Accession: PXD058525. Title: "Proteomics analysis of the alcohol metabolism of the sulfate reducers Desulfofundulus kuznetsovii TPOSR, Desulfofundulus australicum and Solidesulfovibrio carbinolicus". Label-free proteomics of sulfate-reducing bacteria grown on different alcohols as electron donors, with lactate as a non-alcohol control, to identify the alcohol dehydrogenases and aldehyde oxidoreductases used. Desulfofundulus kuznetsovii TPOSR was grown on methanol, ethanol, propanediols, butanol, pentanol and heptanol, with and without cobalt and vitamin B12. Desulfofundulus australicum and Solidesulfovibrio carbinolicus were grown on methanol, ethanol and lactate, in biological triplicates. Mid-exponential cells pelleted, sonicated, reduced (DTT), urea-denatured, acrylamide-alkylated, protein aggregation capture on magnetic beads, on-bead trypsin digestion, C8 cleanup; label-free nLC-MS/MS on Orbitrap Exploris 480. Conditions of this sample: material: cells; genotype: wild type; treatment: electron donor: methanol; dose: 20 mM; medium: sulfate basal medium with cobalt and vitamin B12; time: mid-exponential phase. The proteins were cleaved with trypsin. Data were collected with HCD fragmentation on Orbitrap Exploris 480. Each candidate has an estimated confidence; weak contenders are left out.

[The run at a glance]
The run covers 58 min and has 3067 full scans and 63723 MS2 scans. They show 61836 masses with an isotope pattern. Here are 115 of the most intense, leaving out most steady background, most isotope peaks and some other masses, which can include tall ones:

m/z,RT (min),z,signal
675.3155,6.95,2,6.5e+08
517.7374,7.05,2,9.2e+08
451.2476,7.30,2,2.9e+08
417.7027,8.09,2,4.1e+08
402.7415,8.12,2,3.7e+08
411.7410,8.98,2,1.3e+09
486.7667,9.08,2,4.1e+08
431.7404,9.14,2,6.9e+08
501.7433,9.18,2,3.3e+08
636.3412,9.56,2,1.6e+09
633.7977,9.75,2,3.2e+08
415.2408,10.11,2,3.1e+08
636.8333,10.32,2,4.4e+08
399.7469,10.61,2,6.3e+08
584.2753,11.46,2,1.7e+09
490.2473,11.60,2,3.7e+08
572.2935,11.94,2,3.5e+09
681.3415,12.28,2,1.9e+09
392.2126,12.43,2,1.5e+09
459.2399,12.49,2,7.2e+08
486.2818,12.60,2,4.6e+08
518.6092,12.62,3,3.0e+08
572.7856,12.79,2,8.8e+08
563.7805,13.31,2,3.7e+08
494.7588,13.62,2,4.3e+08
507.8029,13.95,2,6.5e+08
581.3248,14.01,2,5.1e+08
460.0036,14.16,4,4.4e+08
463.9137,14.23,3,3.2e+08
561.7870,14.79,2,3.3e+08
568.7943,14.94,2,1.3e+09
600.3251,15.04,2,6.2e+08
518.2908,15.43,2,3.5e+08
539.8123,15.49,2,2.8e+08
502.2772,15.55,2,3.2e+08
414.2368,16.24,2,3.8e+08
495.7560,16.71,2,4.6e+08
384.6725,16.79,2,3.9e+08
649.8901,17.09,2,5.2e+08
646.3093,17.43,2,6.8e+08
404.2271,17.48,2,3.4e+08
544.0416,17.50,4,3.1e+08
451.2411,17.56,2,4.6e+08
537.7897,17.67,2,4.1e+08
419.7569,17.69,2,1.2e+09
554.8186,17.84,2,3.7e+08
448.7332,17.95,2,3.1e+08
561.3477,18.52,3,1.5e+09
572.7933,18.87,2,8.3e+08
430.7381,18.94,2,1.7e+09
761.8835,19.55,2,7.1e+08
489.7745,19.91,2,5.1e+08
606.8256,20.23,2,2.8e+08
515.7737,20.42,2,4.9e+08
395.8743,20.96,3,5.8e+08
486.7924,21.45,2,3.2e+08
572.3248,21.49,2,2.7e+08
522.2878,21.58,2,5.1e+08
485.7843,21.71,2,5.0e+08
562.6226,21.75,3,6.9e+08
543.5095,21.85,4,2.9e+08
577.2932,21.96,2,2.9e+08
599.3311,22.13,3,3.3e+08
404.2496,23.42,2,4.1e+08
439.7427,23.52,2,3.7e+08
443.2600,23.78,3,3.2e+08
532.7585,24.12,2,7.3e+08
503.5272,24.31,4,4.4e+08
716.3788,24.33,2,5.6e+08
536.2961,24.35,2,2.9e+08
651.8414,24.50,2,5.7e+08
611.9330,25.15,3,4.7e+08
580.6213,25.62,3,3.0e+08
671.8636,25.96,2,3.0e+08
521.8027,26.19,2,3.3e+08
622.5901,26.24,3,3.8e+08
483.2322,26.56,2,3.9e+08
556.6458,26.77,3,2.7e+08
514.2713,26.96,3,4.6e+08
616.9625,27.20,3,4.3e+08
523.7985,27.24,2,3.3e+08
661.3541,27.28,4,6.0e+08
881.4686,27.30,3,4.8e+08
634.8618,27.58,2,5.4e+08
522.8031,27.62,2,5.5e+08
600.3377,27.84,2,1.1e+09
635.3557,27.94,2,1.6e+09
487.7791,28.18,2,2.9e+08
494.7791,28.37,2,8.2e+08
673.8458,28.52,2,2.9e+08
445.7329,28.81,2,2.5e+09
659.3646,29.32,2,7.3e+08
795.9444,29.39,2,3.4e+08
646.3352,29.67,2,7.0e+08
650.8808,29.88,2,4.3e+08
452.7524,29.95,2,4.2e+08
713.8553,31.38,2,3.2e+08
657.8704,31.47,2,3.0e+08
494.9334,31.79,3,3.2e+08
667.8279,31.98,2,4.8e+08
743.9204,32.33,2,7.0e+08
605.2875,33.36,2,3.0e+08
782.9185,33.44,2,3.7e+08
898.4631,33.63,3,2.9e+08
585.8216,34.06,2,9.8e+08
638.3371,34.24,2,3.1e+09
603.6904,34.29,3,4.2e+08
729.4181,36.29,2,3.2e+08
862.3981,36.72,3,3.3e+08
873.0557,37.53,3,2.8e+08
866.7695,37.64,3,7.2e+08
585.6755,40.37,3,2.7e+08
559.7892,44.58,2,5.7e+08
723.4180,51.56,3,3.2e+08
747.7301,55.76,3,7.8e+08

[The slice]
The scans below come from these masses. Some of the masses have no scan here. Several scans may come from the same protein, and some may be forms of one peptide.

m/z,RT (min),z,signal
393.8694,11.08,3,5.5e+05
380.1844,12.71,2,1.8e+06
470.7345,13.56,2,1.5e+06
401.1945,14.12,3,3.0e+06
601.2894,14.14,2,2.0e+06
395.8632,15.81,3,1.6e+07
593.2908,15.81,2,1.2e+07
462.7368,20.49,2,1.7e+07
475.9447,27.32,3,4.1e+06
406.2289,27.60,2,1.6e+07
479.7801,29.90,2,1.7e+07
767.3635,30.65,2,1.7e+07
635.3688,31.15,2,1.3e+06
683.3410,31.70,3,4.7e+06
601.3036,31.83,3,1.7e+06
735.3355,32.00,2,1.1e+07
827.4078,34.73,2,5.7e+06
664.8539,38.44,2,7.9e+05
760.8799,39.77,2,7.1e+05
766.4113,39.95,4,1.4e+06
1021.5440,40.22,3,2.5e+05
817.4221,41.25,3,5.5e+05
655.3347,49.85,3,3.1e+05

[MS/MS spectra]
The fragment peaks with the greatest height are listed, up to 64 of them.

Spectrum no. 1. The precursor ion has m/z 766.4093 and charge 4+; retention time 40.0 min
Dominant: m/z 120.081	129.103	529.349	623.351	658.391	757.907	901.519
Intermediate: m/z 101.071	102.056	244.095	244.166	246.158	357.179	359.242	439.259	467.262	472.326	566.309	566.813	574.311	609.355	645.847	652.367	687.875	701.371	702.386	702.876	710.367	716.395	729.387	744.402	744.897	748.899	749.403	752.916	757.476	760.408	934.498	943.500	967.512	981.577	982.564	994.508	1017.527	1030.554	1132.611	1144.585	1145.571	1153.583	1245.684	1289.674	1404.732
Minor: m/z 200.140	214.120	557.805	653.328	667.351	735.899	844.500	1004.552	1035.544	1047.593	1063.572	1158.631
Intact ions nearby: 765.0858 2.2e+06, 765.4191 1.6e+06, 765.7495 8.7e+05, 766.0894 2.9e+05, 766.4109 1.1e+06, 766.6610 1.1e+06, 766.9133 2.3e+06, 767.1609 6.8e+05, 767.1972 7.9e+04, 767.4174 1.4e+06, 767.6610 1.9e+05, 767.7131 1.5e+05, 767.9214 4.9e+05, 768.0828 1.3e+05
Interpretation: VNASIKPSALFSQAKPMDFEGSVEGILAR (0.90)
Protein: L-glutamate gamma-semialdehyde dehydrogenase (C3Y92_01280, A0A4V0YQD7, Solidesulfovibrio carbinolicus)
Ions assigned: Imm-Q at 101.071, Imm-E at 102.056, Imm-F at 120.081, b2 at 214.120, y2 at 246.158, y3 at 359.242, b5-18 at 467.262, y4 at 472.326, y5 at 529.349, y6 at 658.391, y8 at 844.500, y9 at 901.519, b18-18^2 at 934.498, b18^2 at 943.500, b10 at 981.577, y10 at 1030.554, b22-18^2 at 1144.585, b22^2 at 1153.583, y24^2 at 1289.674

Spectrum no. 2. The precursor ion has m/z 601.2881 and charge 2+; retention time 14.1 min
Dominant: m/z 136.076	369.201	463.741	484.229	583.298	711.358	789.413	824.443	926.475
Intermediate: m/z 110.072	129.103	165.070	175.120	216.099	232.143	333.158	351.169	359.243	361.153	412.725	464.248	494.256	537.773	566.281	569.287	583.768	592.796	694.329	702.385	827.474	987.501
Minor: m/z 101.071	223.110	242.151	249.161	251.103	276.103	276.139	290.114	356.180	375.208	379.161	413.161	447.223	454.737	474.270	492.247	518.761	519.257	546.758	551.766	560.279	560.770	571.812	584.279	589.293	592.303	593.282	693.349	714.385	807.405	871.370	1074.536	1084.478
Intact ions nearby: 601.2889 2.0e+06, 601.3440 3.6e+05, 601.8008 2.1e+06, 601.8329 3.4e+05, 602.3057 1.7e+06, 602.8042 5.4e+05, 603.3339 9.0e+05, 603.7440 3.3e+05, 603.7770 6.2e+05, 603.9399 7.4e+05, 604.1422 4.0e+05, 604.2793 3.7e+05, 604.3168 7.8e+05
Interpretation: M[Oxidation]QHSLDDAIR (0.99)
Protein: L-glutamate gamma-semialdehyde dehydrogenase (C3Y92_01280, A0A4V0YQD7, Solidesulfovibrio carbinolicus)
Ions assigned: Imm-Q at 101.071, Imm-H at 110.072, y1 at 175.120, b2 at 276.103, y3 at 359.243, b3 at 413.161, y8-18^2 at 454.737, y8^2 at 463.741, y4 at 474.270, y9-18^2 at 518.761, y9-17^2 at 519.257, prec-64^2 at 569.287, y5 at 589.293, y6 at 702.385, y7 at 789.413, y8 at 926.475
Likely interfering peptide: AGSYLQVDHGR [z=2] - b3 at 216.099, y2 at 232.143, y3 at 369.201, b4 at 379.161, y4 at 484.229, b5 at 492.247, y5 at 583.298, y6 at 711.358, y7 at 824.443, y8 at 987.501, y9 at 1074.536

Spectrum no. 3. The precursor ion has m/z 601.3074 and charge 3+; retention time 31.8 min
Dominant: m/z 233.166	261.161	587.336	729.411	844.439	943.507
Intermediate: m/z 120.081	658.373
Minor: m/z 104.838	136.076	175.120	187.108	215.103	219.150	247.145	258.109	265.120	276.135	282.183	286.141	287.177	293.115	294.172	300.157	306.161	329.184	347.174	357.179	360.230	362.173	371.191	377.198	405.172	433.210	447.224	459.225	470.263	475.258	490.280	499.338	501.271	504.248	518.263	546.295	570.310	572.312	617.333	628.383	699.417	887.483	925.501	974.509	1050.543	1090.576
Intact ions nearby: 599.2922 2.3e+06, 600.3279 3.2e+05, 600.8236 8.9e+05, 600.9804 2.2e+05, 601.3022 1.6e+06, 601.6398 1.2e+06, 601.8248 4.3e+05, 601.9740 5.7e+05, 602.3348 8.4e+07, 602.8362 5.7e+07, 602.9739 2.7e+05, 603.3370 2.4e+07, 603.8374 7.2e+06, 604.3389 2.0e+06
Interpretation: YEFQALYGMAEPVRK (0.90)
Protein: L-glutamate gamma-semialdehyde dehydrogenase (C3Y92_01280, A0A4V0YQD7, Solidesulfovibrio carbinolicus)
Ions assigned: Imm-F at 120.081, Imm-Y at 136.076, a2 at 265.120, b2 at 293.115, y4 at 499.338, y5 at 628.383, y6 at 699.417, y8 at 887.483, y9 at 1050.543

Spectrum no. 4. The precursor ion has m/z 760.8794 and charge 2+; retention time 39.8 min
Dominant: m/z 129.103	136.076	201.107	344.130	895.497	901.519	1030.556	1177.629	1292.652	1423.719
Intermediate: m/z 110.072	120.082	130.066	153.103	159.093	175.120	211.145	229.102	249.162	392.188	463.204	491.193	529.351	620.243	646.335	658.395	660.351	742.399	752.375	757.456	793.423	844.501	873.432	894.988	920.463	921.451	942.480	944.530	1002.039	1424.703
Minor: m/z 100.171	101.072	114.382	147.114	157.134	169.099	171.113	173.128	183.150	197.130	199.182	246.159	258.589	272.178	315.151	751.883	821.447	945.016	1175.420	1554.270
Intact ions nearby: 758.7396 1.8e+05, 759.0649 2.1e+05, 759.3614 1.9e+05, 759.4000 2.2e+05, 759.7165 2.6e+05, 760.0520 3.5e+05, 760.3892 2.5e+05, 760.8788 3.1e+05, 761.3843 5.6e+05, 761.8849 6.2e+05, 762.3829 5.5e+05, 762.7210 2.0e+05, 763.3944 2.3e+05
Compared with scan 1, this peptide measures about 1541.86 Da lighter. Recurring here: that scan's y2, y5, y6, y8, y9 and y10.
Interpretation: PMDFEGSVEGILAR (0.99)
Protein: L-glutamate gamma-semialdehyde dehydrogenase (C3Y92_01280, A0A4V0YQD7, Solidesulfovibrio carbinolicus)
Ions assigned: Imm-F at 120.082, GI internal at 171.113, y1 at 175.120, a2 at 201.107, b2 at 229.102, y2 at 246.159, b3 at 344.130, a4 at 463.204, b4 at 491.193, y5 at 529.351, b5 at 620.243, y6 at 658.395, prec-18^2 at 751.883, prec-17^2 at 752.375, y7 at 757.456, y8 at 844.501, y9 at 901.519, y10 at 1030.556, y11 at 1177.629, y12 at 1292.652, y13 at 1423.719

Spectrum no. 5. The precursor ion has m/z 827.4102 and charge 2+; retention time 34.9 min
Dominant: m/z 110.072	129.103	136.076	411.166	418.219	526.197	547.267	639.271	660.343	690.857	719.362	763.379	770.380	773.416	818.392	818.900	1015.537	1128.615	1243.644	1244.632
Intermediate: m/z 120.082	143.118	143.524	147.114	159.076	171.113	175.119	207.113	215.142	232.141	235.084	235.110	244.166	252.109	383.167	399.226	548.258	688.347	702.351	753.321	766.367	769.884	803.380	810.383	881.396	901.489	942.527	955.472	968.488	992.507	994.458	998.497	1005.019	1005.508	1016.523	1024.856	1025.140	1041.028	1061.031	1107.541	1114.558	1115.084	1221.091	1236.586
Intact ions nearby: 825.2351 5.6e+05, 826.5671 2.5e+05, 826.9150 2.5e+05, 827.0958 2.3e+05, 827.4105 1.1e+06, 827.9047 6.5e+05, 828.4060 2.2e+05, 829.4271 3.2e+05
Interpretation: DTGHDLNQLIEWGR (0.99)
Protein: L-glutamate gamma-semialdehyde dehydrogenase (C3Y92_01280, A0A4V0YQD7, Solidesulfovibrio carbinolicus)
Ions assigned: Imm-H at 110.072, TG internal at 159.076, y1 at 175.119, y2 at 232.141, a4 at 383.167, b4 at 411.166, y3 at 418.219, b5 at 526.197, y4 at 547.267, b6 at 639.271, y5 at 660.343, y11^2 at 690.857, y12^2 at 719.362, b7 at 753.321, y13^2 at 769.884, y13^2 isotope at 770.380, y6 at 773.416, prec-18^2 at 818.392, prec-17^2 at 818.900, y7 at 901.489, b9 at 994.458, y8-17 at 998.497, y8 at 1015.537, b10 at 1107.541, y9 at 1128.615, b11 at 1236.586, y10 at 1243.644

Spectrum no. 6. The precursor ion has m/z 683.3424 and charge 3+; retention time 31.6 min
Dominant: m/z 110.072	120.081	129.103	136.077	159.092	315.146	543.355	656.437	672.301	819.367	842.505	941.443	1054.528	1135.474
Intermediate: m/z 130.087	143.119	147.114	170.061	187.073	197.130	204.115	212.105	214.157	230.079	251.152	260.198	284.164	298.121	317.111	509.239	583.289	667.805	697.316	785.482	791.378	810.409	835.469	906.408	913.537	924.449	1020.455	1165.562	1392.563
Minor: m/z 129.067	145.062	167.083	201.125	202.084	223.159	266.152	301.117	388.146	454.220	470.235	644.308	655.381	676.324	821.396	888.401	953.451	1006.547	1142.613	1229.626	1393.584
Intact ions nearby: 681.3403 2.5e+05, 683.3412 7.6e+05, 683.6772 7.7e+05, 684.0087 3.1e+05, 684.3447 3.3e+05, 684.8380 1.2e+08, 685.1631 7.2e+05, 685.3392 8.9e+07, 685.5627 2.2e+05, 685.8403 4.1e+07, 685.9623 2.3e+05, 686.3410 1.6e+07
Interpretation: HIEEYFSGGDAGEIPSVLK (0.99)
Protein: L-glutamate gamma-semialdehyde dehydrogenase (C3Y92_01280, A0A4V0YQD7, Solidesulfovibrio carbinolicus)
Ions assigned: Imm-H at 110.072, Imm-F at 120.081, AG internal at 129.067, y1-18 at 129.103, y1-17 at 130.087, Imm-Y at 136.077, SG internal at 145.062, y1 at 147.114, DA internal at 187.073, SGG internal at 202.084, a2 at 223.159, GGD internal at 230.079, b2 at 251.152, y2 at 260.198, PSV-18 internal at 266.152, PSV internal at 284.164, GGDA internal at 301.117, SGGD internal at 317.111, b4 at 509.239, y5 at 543.355, a5 at 644.308, y6 at 656.437, b5 at 672.301, y7 at 785.482, a6 at 791.378, b6 at 819.367, y8 at 842.505, b7-18 at 888.401, b7 at 906.408, y9 at 913.537, b9 at 1020.455, b10 at 1135.474, y12 at 1142.613, y13 at 1229.626, b13 at 1392.563

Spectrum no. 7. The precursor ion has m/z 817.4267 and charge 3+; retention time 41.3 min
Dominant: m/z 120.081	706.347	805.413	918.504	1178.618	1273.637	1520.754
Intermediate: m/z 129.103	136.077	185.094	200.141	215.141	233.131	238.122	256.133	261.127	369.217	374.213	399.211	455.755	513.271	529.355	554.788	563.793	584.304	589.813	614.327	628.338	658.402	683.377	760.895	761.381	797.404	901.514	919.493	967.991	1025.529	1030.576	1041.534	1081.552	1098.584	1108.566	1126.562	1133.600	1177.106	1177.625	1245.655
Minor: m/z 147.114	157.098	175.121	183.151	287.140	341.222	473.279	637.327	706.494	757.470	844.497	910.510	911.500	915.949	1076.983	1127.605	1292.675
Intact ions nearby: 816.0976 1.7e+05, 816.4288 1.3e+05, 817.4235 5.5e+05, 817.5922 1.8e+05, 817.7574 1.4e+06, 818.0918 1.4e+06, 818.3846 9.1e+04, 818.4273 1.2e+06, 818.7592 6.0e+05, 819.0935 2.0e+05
Relative to scan 1, the neutral mass is about 612.35 Da lighter. The peaks in common include that scan's y5, y6, y8, y9 and y10. Moved by the same mass, divided by the ion's charge: that scan's b10 to 369.217 (b4 here), b18^2 to 637.327 (b12^2 here).
Interpretation: PSALFSQAKPMDFEGSVEGILAR (0.99)
Protein: L-glutamate gamma-semialdehyde dehydrogenase (C3Y92_01280, A0A4V0YQD7, Solidesulfovibrio carbinolicus)
Ions assigned: Imm-F at 120.081, a2 at 157.098, y1 at 175.121, b2 at 185.094, b3-18 at 238.122, b3 at 256.133, SQA internal at 287.140, a4 at 341.222, b4 at 369.217, y5 at 529.355, b12^2 at 637.327, y6 at 658.402, y7 at 757.470, y14^2 at 760.895, y8 at 844.497, y9 at 901.514, y17-17^2 at 915.949, y18^2 at 967.991, y10 at 1030.576, y19^2 at 1041.534, y21^2 at 1133.600, y22^2 at 1177.106, y11 at 1177.625, b12 at 1273.637, y12 at 1292.675, y14 at 1520.754

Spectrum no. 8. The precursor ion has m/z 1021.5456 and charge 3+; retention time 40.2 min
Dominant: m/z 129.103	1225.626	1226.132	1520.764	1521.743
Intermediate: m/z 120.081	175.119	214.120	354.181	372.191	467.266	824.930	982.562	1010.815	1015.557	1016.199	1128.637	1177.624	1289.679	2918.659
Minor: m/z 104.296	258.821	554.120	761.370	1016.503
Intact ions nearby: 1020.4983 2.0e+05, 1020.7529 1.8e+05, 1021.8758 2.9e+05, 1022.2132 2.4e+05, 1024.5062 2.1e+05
Against scan 7, the neutral mass is about 612.36 Da heavier. Recurring here: that scan's y1, y11 and y14.
Interpretation: VNASIKPSALFSQAKPMDFEGSVEGILAR (0.90)
Protein: L-glutamate gamma-semialdehyde dehydrogenase (C3Y92_01280, A0A4V0YQD7, Solidesulfovibrio carbinolicus)
Ions assigned: Imm-F at 120.081, y1 at 175.119, b2 at 214.120, b4-18 at 354.181, b4 at 372.191, b5-18 at 467.266, y15^2 at 824.930, prec-18^3 at 1015.557, b11 at 1128.637, y11 at 1177.624, y23^2 at 1225.626, y23^2 isotope at 1226.132, y24^2 at 1289.679, y14 at 1520.764

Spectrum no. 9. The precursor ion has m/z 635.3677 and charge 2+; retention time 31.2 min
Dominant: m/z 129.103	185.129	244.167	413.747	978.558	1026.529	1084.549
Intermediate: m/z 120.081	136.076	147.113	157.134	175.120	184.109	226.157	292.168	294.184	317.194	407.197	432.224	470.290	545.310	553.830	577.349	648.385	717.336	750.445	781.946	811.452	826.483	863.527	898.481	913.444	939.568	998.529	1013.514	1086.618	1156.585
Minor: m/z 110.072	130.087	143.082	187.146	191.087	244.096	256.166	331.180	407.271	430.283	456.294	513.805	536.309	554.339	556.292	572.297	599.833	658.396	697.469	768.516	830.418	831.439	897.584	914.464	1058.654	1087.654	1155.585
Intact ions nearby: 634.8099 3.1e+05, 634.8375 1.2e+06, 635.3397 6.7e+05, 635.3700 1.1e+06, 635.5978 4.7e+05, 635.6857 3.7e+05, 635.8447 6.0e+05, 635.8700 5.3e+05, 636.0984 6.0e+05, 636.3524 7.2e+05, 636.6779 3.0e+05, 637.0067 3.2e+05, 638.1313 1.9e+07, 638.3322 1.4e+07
Interpretation: YKDITIELFK (0.90)
Protein: L-glutamate gamma-semialdehyde dehydrogenase (C3Y92_01280, A0A4V0YQD7, Solidesulfovibrio carbinolicus)
Ions assigned: Imm-F at 120.081, y1-18 at 129.103, y1-17 at 130.087, Imm-Y at 136.076, y1 at 147.113, b2 at 292.168, y2 at 294.184, b3 at 407.197, y3 at 407.271, b7^2 at 432.224, y4 at 536.309, y9-17^2 at 545.310, y9^2 at 553.830, y6 at 750.445, y7 at 863.527, y8 at 978.558
Likely interfering peptide: LAADSYAFLAAR [z=2] - y1 at 175.120, b2 at 185.129, b3 at 256.166, y3 at 317.194, y4 at 430.283, y5 at 577.349, y6 at 648.385, y7 at 811.452, y8 at 898.481, y9 at 1013.514, y10 at 1084.549, y11 at 1155.585

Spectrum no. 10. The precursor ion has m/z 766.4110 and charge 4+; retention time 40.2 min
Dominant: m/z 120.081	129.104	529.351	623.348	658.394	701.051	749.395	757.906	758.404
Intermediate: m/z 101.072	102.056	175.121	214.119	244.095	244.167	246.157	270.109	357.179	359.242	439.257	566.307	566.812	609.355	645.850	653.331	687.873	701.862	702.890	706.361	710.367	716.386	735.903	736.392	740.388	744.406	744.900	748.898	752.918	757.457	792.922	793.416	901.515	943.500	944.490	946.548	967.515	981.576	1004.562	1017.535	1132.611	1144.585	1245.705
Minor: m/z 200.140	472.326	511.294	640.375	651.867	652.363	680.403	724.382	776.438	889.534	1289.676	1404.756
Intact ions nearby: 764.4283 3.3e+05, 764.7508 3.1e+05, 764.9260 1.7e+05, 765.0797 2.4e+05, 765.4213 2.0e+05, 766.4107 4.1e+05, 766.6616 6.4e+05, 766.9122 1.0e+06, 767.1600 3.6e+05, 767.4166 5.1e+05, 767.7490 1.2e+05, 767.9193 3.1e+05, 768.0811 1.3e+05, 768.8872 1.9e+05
Same neutral mass as scan 8, at another charge and at about the same time. Shared peaks include scan 8's b2, y1 and y24^2.
Interpretation: VNASIKPSALFSQAKPMDFEGSVEGILAR (0.90)
Protein: L-glutamate gamma-semialdehyde dehydrogenase (C3Y92_01280, A0A4V0YQD7, Solidesulfovibrio carbinolicus)
Ions assigned: Imm-Q at 101.072, Imm-E at 102.056, Imm-F at 120.081, y1 at 175.121, b2 at 214.119, y2 at 246.157, y3 at 359.242, y4 at 472.326, y5 at 529.351, y6-18 at 640.375, y6 at 658.394, b21^3 at 740.388, y7 at 757.457, y9 at 901.515, b18^2 at 943.500, b10 at 981.576, b22-18^2 at 1144.585, y24^2 at 1289.676

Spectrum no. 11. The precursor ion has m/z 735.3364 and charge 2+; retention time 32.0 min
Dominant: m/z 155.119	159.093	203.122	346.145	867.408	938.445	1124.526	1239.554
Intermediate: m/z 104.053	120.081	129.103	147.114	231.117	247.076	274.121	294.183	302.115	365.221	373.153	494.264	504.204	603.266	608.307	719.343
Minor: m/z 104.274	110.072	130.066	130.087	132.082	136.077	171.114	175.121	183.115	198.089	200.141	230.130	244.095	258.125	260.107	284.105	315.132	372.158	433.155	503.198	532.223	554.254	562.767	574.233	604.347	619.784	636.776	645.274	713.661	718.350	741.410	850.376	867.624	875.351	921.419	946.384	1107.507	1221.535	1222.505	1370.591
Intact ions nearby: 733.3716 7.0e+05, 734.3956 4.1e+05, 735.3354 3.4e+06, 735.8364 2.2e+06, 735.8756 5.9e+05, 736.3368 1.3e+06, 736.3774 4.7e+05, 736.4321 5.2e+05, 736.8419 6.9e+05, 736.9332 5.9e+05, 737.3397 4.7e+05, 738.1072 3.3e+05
Interpretation: VMDWAMQNEAFK (0.99)
Protein: L-glutamate gamma-semialdehyde dehydrogenase (C3Y92_01280, A0A4V0YQD7, Solidesulfovibrio carbinolicus)
Ions assigned: Imm-M at 104.053, Imm-F at 120.081, y1-18 at 129.103, y1-17 at 130.087, y1 at 147.114, Imm-W at 159.093, a2 at 203.122, WA-28 internal at 230.130, b2 at 231.117, NE internal at 244.095, MD internal at 247.076, WA internal at 258.125, MQ internal at 260.107, DW-28 internal at 274.121, y2 at 294.183, DW internal at 302.115, NEA internal at 315.132, b3 at 346.145, y3 at 365.221, DWA internal at 373.153, MDW internal at 433.155, y4 at 494.264, MQNE internal at 503.198, b4 at 532.223, y9-17^2 at 554.254, y9^2 at 562.767, b5 at 603.266, y5 at 608.307, y6-18 at 718.350, y6-17 at 719.343, y7-17 at 850.376, y7 at 867.408, y8-17 at 921.419, y8 at 938.445, y9-17 at 1107.507, y9 at 1124.526, y10-18 at 1221.535, y10 at 1239.554, y11 at 1370.591

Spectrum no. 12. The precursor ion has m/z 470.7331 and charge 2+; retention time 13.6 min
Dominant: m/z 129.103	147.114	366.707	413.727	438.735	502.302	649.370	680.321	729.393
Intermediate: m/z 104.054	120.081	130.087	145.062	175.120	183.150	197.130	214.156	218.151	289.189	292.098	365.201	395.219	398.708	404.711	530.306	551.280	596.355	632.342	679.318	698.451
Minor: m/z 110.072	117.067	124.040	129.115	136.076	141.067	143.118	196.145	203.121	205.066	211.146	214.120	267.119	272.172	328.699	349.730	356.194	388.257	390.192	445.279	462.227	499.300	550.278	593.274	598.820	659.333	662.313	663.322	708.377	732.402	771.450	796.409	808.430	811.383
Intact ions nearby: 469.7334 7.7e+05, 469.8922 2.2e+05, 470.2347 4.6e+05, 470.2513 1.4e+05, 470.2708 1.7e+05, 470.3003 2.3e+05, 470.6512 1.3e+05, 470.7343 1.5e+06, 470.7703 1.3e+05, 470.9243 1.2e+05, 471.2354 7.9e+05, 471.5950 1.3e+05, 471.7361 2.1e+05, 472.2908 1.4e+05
Interpretation: SGM[Oxidation]FGGVAAK (0.99)
Protein: L-glutamate gamma-semialdehyde dehydrogenase (C3Y92_01280, A0A4V0YQD7, Solidesulfovibrio carbinolicus)
Ions assigned: Imm-M at 104.054, a2 at 117.067, Imm-F at 120.081, y1-18 at 129.103, y1-17 at 130.087, b2 at 145.062, y1 at 147.114, GGV internal at 214.120, y2 at 218.151, y3 at 289.189, b3 at 292.098, y8-64^2 at 366.707, y4 at 388.257, y8-17^2 at 390.192, y8^2 at 398.708, prec-64^2 at 438.735, y5 at 445.279, prec-17^2 at 462.227, y6 at 502.302, y7-17 at 632.342, y7 at 649.370, y8 at 796.409

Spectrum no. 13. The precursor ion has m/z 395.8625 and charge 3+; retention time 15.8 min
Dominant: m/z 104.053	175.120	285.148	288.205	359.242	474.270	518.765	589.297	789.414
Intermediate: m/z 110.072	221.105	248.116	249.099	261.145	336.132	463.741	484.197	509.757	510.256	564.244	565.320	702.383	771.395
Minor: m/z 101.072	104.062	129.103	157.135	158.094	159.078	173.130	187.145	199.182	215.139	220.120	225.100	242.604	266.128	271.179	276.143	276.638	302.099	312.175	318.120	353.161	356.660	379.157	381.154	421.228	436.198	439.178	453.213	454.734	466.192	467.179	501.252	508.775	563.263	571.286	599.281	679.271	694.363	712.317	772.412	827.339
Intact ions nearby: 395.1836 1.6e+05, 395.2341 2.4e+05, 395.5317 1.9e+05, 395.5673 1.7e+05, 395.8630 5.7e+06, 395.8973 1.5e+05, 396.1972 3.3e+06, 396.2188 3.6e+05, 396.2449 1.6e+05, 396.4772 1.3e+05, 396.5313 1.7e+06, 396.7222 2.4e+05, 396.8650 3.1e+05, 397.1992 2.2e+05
Compared with scan 2, the neutral mass is about 16.00 Da lighter. Shared peaks include scan 2's y1, y3, y4, y5, y6, y7 and y8^2.
Interpretation: MQHSLDDAIR (0.99)
Protein: L-glutamate gamma-semialdehyde dehydrogenase (C3Y92_01280, A0A4V0YQD7, Solidesulfovibrio carbinolicus)
Ions assigned: Imm-Q at 101.072, Imm-M at 104.053, Imm-H at 110.072, y1-17 at 158.094, y1 at 175.120, HS internal at 225.100, b4^2 at 242.604, QH internal at 266.128, y2-17 at 271.179, y2 at 288.205, DDA internal at 302.099, QHS internal at 353.161, b6^2 at 356.660, y3 at 359.242, b3-18 at 379.157, HSLD internal at 453.213, y8-18^2 at 454.734, y8^2 at 463.741, b4-18 at 466.192, y4 at 474.270, b4 at 484.197, y9-18^2 at 518.765, y5-18 at 571.286, y5 at 589.297, y6 at 702.383, b6 at 712.317, y7 at 789.414, b7 at 827.339

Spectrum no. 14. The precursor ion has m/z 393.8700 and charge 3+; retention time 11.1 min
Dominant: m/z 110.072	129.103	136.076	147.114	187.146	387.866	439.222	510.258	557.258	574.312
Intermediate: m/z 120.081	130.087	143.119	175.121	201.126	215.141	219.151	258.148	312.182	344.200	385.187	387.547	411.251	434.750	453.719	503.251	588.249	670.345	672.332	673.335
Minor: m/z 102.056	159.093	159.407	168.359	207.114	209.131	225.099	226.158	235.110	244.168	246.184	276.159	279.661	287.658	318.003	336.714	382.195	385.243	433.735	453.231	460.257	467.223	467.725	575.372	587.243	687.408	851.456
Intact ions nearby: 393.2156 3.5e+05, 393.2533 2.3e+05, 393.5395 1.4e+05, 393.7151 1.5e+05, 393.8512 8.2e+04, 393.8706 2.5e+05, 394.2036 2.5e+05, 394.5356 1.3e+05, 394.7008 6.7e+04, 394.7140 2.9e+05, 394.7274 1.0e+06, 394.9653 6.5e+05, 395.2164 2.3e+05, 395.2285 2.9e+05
Interpretation: KPESDIAYEK (0.98)
Protein: L-glutamate gamma-semialdehyde dehydrogenase (C3Y92_01280, A0A4V0YQD7, Solidesulfovibrio carbinolicus)
Ions assigned: Imm-E at 102.056, y1-18 at 129.103, y1-17 at 130.087, Imm-Y at 136.076, y1 at 147.114, b2-17 at 209.131, b2 at 226.158, y2-18 at 258.148, y2 at 276.159, y5^2 at 312.182, prec-18^3 at 387.866, y3 at 439.222, y4 at 510.258, b5 at 557.258, b6 at 670.345

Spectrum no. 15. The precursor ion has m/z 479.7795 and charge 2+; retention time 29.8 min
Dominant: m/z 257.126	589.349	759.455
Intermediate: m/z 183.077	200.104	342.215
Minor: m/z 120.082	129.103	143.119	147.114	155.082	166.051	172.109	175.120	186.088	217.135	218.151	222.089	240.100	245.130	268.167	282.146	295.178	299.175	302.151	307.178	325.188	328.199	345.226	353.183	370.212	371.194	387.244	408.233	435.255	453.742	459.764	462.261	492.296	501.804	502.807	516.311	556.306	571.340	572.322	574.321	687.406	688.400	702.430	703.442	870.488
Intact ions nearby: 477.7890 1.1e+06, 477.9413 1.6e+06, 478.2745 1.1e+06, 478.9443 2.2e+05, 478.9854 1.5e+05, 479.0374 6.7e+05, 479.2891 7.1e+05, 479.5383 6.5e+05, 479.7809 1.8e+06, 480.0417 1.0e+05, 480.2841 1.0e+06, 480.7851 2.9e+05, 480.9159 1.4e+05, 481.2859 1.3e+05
Interpretation: AQGLPFGIR (0.99)
Protein: L-glutamate gamma-semialdehyde dehydrogenase (C3Y92_01280, A0A4V0YQD7, Solidesulfovibrio carbinolicus)
Ions assigned: Imm-F at 120.082, a2 at 172.109, y1 at 175.120, b2-17 at 183.077, QG internal at 186.088, b2 at 200.104, PF-28 internal at 217.135, b3-17 at 240.100, PF internal at 245.130, b3 at 257.126, GLP internal at 268.167, y5^2 at 295.178, QGL internal at 299.175, PFG internal at 302.151, y3-17 at 328.199, a4 at 342.215, y3 at 345.226, b4-17 at 353.183, b4 at 370.212, y4 at 492.296, y5-17 at 572.322, y5 at 589.349, y6 at 702.430, y7 at 759.455, y8-17 at 870.488

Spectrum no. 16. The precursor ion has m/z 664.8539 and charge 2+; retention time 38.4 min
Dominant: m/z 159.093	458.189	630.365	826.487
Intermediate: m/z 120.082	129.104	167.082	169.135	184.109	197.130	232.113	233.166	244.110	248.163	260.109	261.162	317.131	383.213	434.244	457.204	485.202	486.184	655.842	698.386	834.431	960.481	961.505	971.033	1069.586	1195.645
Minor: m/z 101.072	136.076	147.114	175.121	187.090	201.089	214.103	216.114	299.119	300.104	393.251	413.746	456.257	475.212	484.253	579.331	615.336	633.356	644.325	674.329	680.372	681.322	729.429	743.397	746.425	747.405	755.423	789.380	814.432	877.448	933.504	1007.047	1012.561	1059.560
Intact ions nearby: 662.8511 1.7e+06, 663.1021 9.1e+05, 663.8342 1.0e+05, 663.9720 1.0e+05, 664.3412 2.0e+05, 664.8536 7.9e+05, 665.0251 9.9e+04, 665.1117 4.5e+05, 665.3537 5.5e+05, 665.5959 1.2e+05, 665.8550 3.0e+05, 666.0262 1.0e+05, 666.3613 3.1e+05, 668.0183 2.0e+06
Interpretation: QMGWPVPVWTK (0.90)
Protein: L-glutamate gamma-semialdehyde dehydrogenase (C3Y92_01280, A0A4V0YQD7, Solidesulfovibrio carbinolicus)
Ions assigned: a1 at 101.072, y1-18 at 129.104, y1 at 147.114, Imm-W at 159.093, PV-28 internal at 169.135, PV internal at 197.130, GW-28 internal at 216.114, a2 at 232.113, GW internal at 244.110, y2 at 248.163, b2 at 260.109, b3-18 at 299.119, b3-17 at 300.104, b3 at 317.131, WPV internal at 383.213, PVPV internal at 393.251, y7^2 at 413.746, y3 at 434.244, b4-18 at 485.202, b4-17 at 486.184, PVPVW internal at 579.331, y5 at 630.365, prec-18^2 at 655.842, b6-18 at 681.322, y6 at 729.429, y7 at 826.487, b8-18 at 877.448, y8 at 1012.561, y9 at 1069.586
Likely interfering peptide: RGELIEFDVVSNPEFLK [z=3] - b4 at 456.257, b6 at 698.386, y6 at 747.405, y8 at 933.504, b8 at 960.481, b9 at 1059.560

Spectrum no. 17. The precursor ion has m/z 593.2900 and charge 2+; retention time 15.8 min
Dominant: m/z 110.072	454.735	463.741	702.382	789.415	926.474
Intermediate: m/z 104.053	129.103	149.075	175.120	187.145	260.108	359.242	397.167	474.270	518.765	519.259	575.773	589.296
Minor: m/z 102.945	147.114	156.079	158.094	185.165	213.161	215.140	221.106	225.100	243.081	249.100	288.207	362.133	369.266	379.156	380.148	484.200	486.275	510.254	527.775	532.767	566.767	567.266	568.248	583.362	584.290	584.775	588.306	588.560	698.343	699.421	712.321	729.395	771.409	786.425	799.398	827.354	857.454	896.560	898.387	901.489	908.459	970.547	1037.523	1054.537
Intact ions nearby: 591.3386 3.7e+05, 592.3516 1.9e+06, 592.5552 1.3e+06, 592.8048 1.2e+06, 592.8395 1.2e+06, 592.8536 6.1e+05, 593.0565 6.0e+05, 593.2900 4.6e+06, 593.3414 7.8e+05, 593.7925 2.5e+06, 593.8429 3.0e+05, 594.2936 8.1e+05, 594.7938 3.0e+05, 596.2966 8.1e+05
Same neutral mass as scan 13, at another charge and at about the same time. The peaks in common include that scan's y1, y2, y3, y4, y5, y6, y7 and y8^2.
Interpretation: MQHSLDDAIR (0.99)
Protein: L-glutamate gamma-semialdehyde dehydrogenase (C3Y92_01280, A0A4V0YQD7, Solidesulfovibrio carbinolicus)
Ions assigned: Imm-M at 104.053, Imm-H at 110.072, y1-17 at 158.094, y1 at 175.120, HS internal at 225.100, b2-17 at 243.081, b2 at 260.108, y2 at 288.207, y3 at 359.242, b3-18 at 379.156, b3 at 397.167, y8-18^2 at 454.735, y8^2 at 463.741, y4 at 474.270, b4 at 484.200, y9-18^2 at 518.765, y9-17^2 at 519.259, y9^2 at 527.775, prec-18^2 at 584.290, prec-17^2 at 584.775, y5 at 589.296, y6 at 702.382, y7-18 at 771.409, y7 at 789.415, y8-18 at 908.459, y8 at 926.474, y9 at 1054.537

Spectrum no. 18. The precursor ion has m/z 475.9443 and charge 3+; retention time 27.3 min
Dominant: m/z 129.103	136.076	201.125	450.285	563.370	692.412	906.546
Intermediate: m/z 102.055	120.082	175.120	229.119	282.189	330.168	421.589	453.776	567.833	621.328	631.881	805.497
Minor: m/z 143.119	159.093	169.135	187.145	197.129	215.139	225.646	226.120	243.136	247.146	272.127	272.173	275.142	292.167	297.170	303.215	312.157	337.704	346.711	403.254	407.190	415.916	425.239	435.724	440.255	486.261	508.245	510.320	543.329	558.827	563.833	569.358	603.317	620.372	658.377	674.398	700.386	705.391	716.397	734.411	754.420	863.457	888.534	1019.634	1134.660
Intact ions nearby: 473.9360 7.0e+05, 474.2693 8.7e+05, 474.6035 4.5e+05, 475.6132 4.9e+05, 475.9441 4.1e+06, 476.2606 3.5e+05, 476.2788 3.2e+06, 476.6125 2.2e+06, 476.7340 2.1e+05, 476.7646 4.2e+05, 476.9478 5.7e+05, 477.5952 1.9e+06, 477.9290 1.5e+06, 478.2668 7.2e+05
Compared with scan 9, this peptide measures about 156.09 Da heavier. Recurring here: scan 9's b2 and b3. Moved by the same mass: that scan's y2 to 450.285 (y3 here), y3 to 563.370 (y4 here), y4 to 692.412 (y5 here), y6 to 906.546 (y7 here), y7 to 1019.634 (y8 here).
Interpretation: YKDITIELFKR (0.99)
Protein: L-glutamate gamma-semialdehyde dehydrogenase (C3Y92_01280, A0A4V0YQD7, Solidesulfovibrio carbinolicus)
Ions assigned: Imm-E at 102.055, Imm-F at 120.082, Imm-Y at 136.076, y1 at 175.120, IT-28 internal at 187.145, IT-18 internal at 197.129, DI-28 internal at 201.125, IT internal at 215.139, y3^2 at 225.646, DI internal at 229.119, IE internal at 243.136, b2-17 at 275.142, y4^2 at 282.189, b2 at 292.167, y2 at 303.215, DIT-18 internal at 312.157, DIT internal at 330.168, y5-18^2 at 337.704, y5^2 at 346.711, y6^2 at 403.254, b3 at 407.190, y10^3 at 421.589, y3 at 450.285, y7^2 at 453.776, y8^2 at 510.320, y9-18^2 at 558.827, y4 at 563.370, y9^2 at 567.833, b5-18 at 603.317, b5 at 621.328, y10^2 at 631.881, y5-18 at 674.398, y5 at 692.412, b6-18 at 716.397, b6 at 734.411, y6 at 805.497, b7 at 863.457, y7-18 at 888.534, y7 at 906.546, y8 at 1019.634, y9 at 1134.660

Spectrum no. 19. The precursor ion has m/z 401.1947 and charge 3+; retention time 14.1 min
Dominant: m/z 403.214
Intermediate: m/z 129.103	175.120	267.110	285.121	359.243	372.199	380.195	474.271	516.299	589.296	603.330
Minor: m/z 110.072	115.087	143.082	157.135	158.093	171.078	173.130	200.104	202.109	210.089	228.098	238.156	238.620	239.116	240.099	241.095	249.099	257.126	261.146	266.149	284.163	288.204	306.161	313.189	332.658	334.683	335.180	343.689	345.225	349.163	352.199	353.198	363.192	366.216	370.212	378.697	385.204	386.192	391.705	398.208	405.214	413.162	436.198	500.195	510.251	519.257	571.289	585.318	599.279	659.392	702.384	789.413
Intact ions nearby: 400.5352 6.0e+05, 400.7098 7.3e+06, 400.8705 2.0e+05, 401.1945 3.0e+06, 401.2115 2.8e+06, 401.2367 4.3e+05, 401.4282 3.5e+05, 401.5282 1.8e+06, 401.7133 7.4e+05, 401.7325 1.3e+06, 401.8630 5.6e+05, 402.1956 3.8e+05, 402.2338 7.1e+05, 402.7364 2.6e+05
The same neutral mass as scan 2, in a different charge state and at about the same time. Recurring here: that scan's b3, y1, y3, y4, y5, y6 and y7.
Interpretation: M[Oxidation]QHSLDDAIR (0.99)
Protein: L-glutamate gamma-semialdehyde dehydrogenase (C3Y92_01280, A0A4V0YQD7, Solidesulfovibrio carbinolicus)
Ions assigned: Imm-H at 110.072, y1-17 at 158.093, y1 at 175.120, y2 at 288.204, b3-64 at 349.163, y3 at 359.243, b3 at 413.162, b4-64 at 436.198, y4 at 474.271, b4 at 500.195, y9-17^2 at 519.257, y5-18 at 571.289, y5 at 589.296, y6 at 702.384, y7 at 789.413

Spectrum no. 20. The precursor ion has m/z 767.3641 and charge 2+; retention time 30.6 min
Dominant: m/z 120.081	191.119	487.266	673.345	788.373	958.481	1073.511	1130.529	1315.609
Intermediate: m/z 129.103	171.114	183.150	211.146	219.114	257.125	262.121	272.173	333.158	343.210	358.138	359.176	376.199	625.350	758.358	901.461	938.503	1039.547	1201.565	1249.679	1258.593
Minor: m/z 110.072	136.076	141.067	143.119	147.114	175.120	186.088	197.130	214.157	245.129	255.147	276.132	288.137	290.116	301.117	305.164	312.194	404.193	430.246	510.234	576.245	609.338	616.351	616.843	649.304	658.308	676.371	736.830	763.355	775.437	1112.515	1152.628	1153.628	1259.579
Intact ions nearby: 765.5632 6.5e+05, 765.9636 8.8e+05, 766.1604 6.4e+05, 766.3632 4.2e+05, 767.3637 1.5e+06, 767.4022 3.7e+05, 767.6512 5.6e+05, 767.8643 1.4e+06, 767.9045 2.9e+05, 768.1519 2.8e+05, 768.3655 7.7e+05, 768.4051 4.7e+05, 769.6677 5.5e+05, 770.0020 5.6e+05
Interpretation: AFGGAGDGLDWGSAPR (0.99)
Protein: L-glutamate gamma-semialdehyde dehydrogenase (C3Y92_01280, A0A4V0YQD7, Solidesulfovibrio carbinolicus)
Ions assigned: Imm-F at 120.081, y1 at 175.120, GGA internal at 186.088, a2 at 191.119, b2 at 219.114, y2-17 at 255.147, FGG internal at 262.121, y2 at 272.173, GAGD internal at 301.117, a4 at 305.164, b4 at 333.158, y3 at 343.210, a5 at 376.199, b5 at 404.193, y4 at 430.246, y5 at 487.266, b7 at 576.245, y14-18^2 at 649.304, y14^2 at 658.308, y6 at 673.345, prec-18^2 at 758.358, y7 at 788.373, y8 at 901.461, y9 at 958.481, y10 at 1073.511, y11-18 at 1112.515, y11 at 1130.529, y12 at 1201.565, y13 at 1258.593, y14 at 1315.609
Likely interfering peptide: AVLPLTYVNSSAAVK [z=2] - y1 at 147.114, b2 at 171.114, y7 at 676.371, y8 at 775.437, y9 at 938.503, y10 at 1039.547, y11 at 1152.628, y12 at 1249.679

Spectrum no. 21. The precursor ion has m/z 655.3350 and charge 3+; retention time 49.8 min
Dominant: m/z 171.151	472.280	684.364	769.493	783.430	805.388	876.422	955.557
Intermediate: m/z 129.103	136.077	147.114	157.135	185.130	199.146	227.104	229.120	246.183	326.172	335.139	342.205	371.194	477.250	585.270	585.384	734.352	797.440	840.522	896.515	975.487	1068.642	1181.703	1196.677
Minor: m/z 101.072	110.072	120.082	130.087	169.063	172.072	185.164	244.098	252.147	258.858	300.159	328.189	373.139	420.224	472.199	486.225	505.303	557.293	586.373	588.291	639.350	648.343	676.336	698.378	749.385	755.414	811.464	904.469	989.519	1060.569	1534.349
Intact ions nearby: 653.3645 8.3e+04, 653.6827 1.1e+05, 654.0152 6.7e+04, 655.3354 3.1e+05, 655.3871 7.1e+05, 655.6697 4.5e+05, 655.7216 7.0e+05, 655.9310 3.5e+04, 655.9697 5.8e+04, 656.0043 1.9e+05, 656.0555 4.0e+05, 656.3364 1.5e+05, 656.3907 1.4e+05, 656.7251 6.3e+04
Interpretation: NGYLEVLDAIAAEQGSWK (0.99)
Protein: L-glutamate gamma-semialdehyde dehydrogenase (C3Y92_01280, A0A4V0YQD7, Solidesulfovibrio carbinolicus)
Ions assigned: Imm-Q at 101.072, y1-18 at 129.103, y1-17 at 130.087, Imm-Y at 136.077, y1 at 147.114, b2 at 172.072, LDA internal at 300.159, VLD internal at 328.189, b3 at 335.139, LEV internal at 342.205, DAIA internal at 371.194, y3 at 420.224, y4 at 477.250, y11^2 at 588.291, a6 at 648.343, b6 at 676.336, y6 at 734.352, y7 at 805.388, y8 at 876.422, b9 at 975.487, y9 at 989.519, y10 at 1060.569

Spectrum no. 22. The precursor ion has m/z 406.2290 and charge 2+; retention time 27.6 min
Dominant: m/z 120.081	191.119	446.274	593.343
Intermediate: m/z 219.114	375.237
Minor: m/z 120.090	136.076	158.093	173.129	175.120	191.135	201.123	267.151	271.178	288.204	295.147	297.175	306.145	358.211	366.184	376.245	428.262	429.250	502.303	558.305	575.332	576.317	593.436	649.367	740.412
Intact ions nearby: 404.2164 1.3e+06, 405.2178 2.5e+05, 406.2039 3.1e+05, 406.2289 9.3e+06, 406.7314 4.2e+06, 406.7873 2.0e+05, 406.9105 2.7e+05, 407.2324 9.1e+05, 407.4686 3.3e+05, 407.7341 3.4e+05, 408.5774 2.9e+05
Interpretation: AFFASIR (0.99)
Protein: L-glutamate gamma-semialdehyde dehydrogenase (C3Y92_01280, A0A4V0YQD7, Solidesulfovibrio carbinolicus)
Ions assigned: Imm-F at 120.081, y1-17 at 158.093, SI-28 internal at 173.129, y1 at 175.120, a2 at 191.119, SI internal at 201.123, b2 at 219.114, FF-28 internal at 267.151, y2-17 at 271.178, y2 at 288.204, FF internal at 295.147, y5^2 at 297.175, FAS internal at 306.145, y3-17 at 358.211, b3 at 366.184, y3 at 375.237, y4-18 at 428.262, y4-17 at 429.250, y4 at 446.274, y5-18 at 575.332, y5-17 at 576.317, y5 at 593.343, y6 at 740.412

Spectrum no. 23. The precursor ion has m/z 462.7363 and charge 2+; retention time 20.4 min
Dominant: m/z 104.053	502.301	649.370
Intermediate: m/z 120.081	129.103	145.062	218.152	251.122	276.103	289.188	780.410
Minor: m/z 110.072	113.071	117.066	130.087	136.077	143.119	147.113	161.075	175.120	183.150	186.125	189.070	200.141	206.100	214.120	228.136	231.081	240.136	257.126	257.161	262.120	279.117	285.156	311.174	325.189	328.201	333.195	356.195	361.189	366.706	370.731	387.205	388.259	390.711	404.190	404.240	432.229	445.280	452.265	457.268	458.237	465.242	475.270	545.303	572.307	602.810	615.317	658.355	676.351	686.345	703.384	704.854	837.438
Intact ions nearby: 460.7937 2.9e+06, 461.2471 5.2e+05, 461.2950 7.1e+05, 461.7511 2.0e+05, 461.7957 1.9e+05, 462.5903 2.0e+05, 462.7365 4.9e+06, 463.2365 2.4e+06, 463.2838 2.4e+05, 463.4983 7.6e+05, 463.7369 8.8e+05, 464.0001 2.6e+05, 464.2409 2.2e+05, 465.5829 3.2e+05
Relative to scan 12, the neutral mass is about 15.99 Da lighter. The peaks in common include that scan's b2, y1, y2, y3, y4, y5, y6 and y7. Shifted by that mass, divided by the ion's charge: scan 12's b3 to 276.103, y8 to 780.410, y8^2 to 390.711.
Interpretation: SGMFGGVAAK (0.99)
Protein: L-glutamate gamma-semialdehyde dehydrogenase (C3Y92_01280, A0A4V0YQD7, Solidesulfovibrio carbinolicus)
Ions assigned: Imm-M at 104.053, a2 at 117.066, Imm-F at 120.081, y1-18 at 129.103, y1-17 at 130.087, b2 at 145.062, y1 at 147.113, GM-28 internal at 161.075, GM internal at 189.070, y2-18 at 200.141, GGV internal at 214.120, y2 at 218.152, GVA internal at 228.136, MF-28 internal at 251.122, FGG internal at 262.120, b3 at 276.103, MF internal at 279.117, GGVA internal at 285.156, y3 at 289.188, y7^2 at 325.189, FGGV internal at 361.189, y4 at 388.259, y8^2 at 390.711, y5 at 445.280, y6 at 502.301, y7 at 649.370, y8 at 780.410, y9 at 837.438

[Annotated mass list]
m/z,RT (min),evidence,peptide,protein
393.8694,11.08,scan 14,KPESDIAYEK,L-glutamate gamma-semialdehyde dehydrogenase (A0A4V0YQD7)
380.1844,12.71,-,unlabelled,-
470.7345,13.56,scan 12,SGM[Oxidation]FGGVAAK,L-glutamate gamma-semialdehyde dehydrogenase (A0A4V0YQD7)
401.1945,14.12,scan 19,M[Oxidation]QHSLDDAIR,L-glutamate gamma-semialdehyde dehydrogenase (A0A4V0YQD7)
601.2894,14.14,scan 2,M[Oxidation]QHSLDDAIR,L-glutamate gamma-semialdehyde dehydrogenase (A0A4V0YQD7)
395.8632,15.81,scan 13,MQHSLDDAIR,L-glutamate gamma-semialdehyde dehydrogenase (A0A4V0YQD7)
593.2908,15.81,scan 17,MQHSLDDAIR,L-glutamate gamma-semialdehyde dehydrogenase (A0A4V0YQD7)
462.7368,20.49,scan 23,SGMFGGVAAK,L-glutamate gamma-semialdehyde dehydrogenase (A0A4V0YQD7)
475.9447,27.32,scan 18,YKDITIELFKR,L-glutamate gamma-semialdehyde dehydrogenase (A0A4V0YQD7)
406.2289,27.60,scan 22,AFFASIR,L-glutamate gamma-semialdehyde dehydrogenase (A0A4V0YQD7)
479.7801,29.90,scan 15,AQGLPFGIR,L-glutamate gamma-semialdehyde dehydrogenase (A0A4V0YQD7)
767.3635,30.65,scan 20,AFGGAGDGLDWGSAPR,L-glutamate gamma-semialdehyde dehydrogenase (A0A4V0YQD7)
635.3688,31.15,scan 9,YKDITIELFK,L-glutamate gamma-semialdehyde dehydrogenase (A0A4V0YQD7)
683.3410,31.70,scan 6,HIEEYFSGGDAGEIPSVLK,L-glutamate gamma-semialdehyde dehydrogenase (A0A4V0YQD7)
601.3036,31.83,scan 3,YEFQALYGMAEPVRK,L-glutamate gamma-semialdehyde dehydrogenase (A0A4V0YQD7)
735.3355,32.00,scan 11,VMDWAMQNEAFK,L-glutamate gamma-semialdehyde dehydrogenase (A0A4V0YQD7)
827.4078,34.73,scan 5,DTGHDLNQLIEWGR,L-glutamate gamma-semialdehyde dehydrogenase (A0A4V0YQD7)
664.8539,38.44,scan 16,QMGWPVPVWTK,L-glutamate gamma-semialdehyde dehydrogenase (A0A4V0YQD7)
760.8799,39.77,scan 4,PMDFEGSVEGILAR,L-glutamate gamma-semialdehyde dehydrogenase (A0A4V0YQD7)
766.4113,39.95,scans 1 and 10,VNASIKPSALFSQAKPMDFEGSVEGILAR,L-glutamate gamma-semialdehyde dehydrogenase (A0A4V0YQD7)
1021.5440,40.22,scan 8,VNASIKPSALFSQAKPMDFEGSVEGILAR,L-glutamate gamma-semialdehyde dehydrogenase (A0A4V0YQD7)
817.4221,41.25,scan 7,PSALFSQAKPMDFEGSVEGILAR,L-glutamate gamma-semialdehyde dehydrogenase (A0A4V0YQD7)
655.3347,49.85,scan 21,NGYLEVLDAIAAEQGSWK,L-glutamate gamma-semialdehyde dehydrogenase (A0A4V0YQD7)

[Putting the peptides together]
- Scans 1, 2, 3, 4, 5, 6, 7, 8, 9, 10, 11, 12, 13, 14, 15, 16, 17, 18, 19, 20, 21, 22 and 23: 17 peptides of L-glutamate gamma-semialdehyde dehydrogenase (C3Y92_01280, A0A4V0YQD7, Solidesulfovibrio carbinolicus). These scans cover residues 1-10, 15-21, 37-48, 70-88, 94-103, 163-225, 249-259, 282-304, 320-340 and 381-395 of its 1004 residues.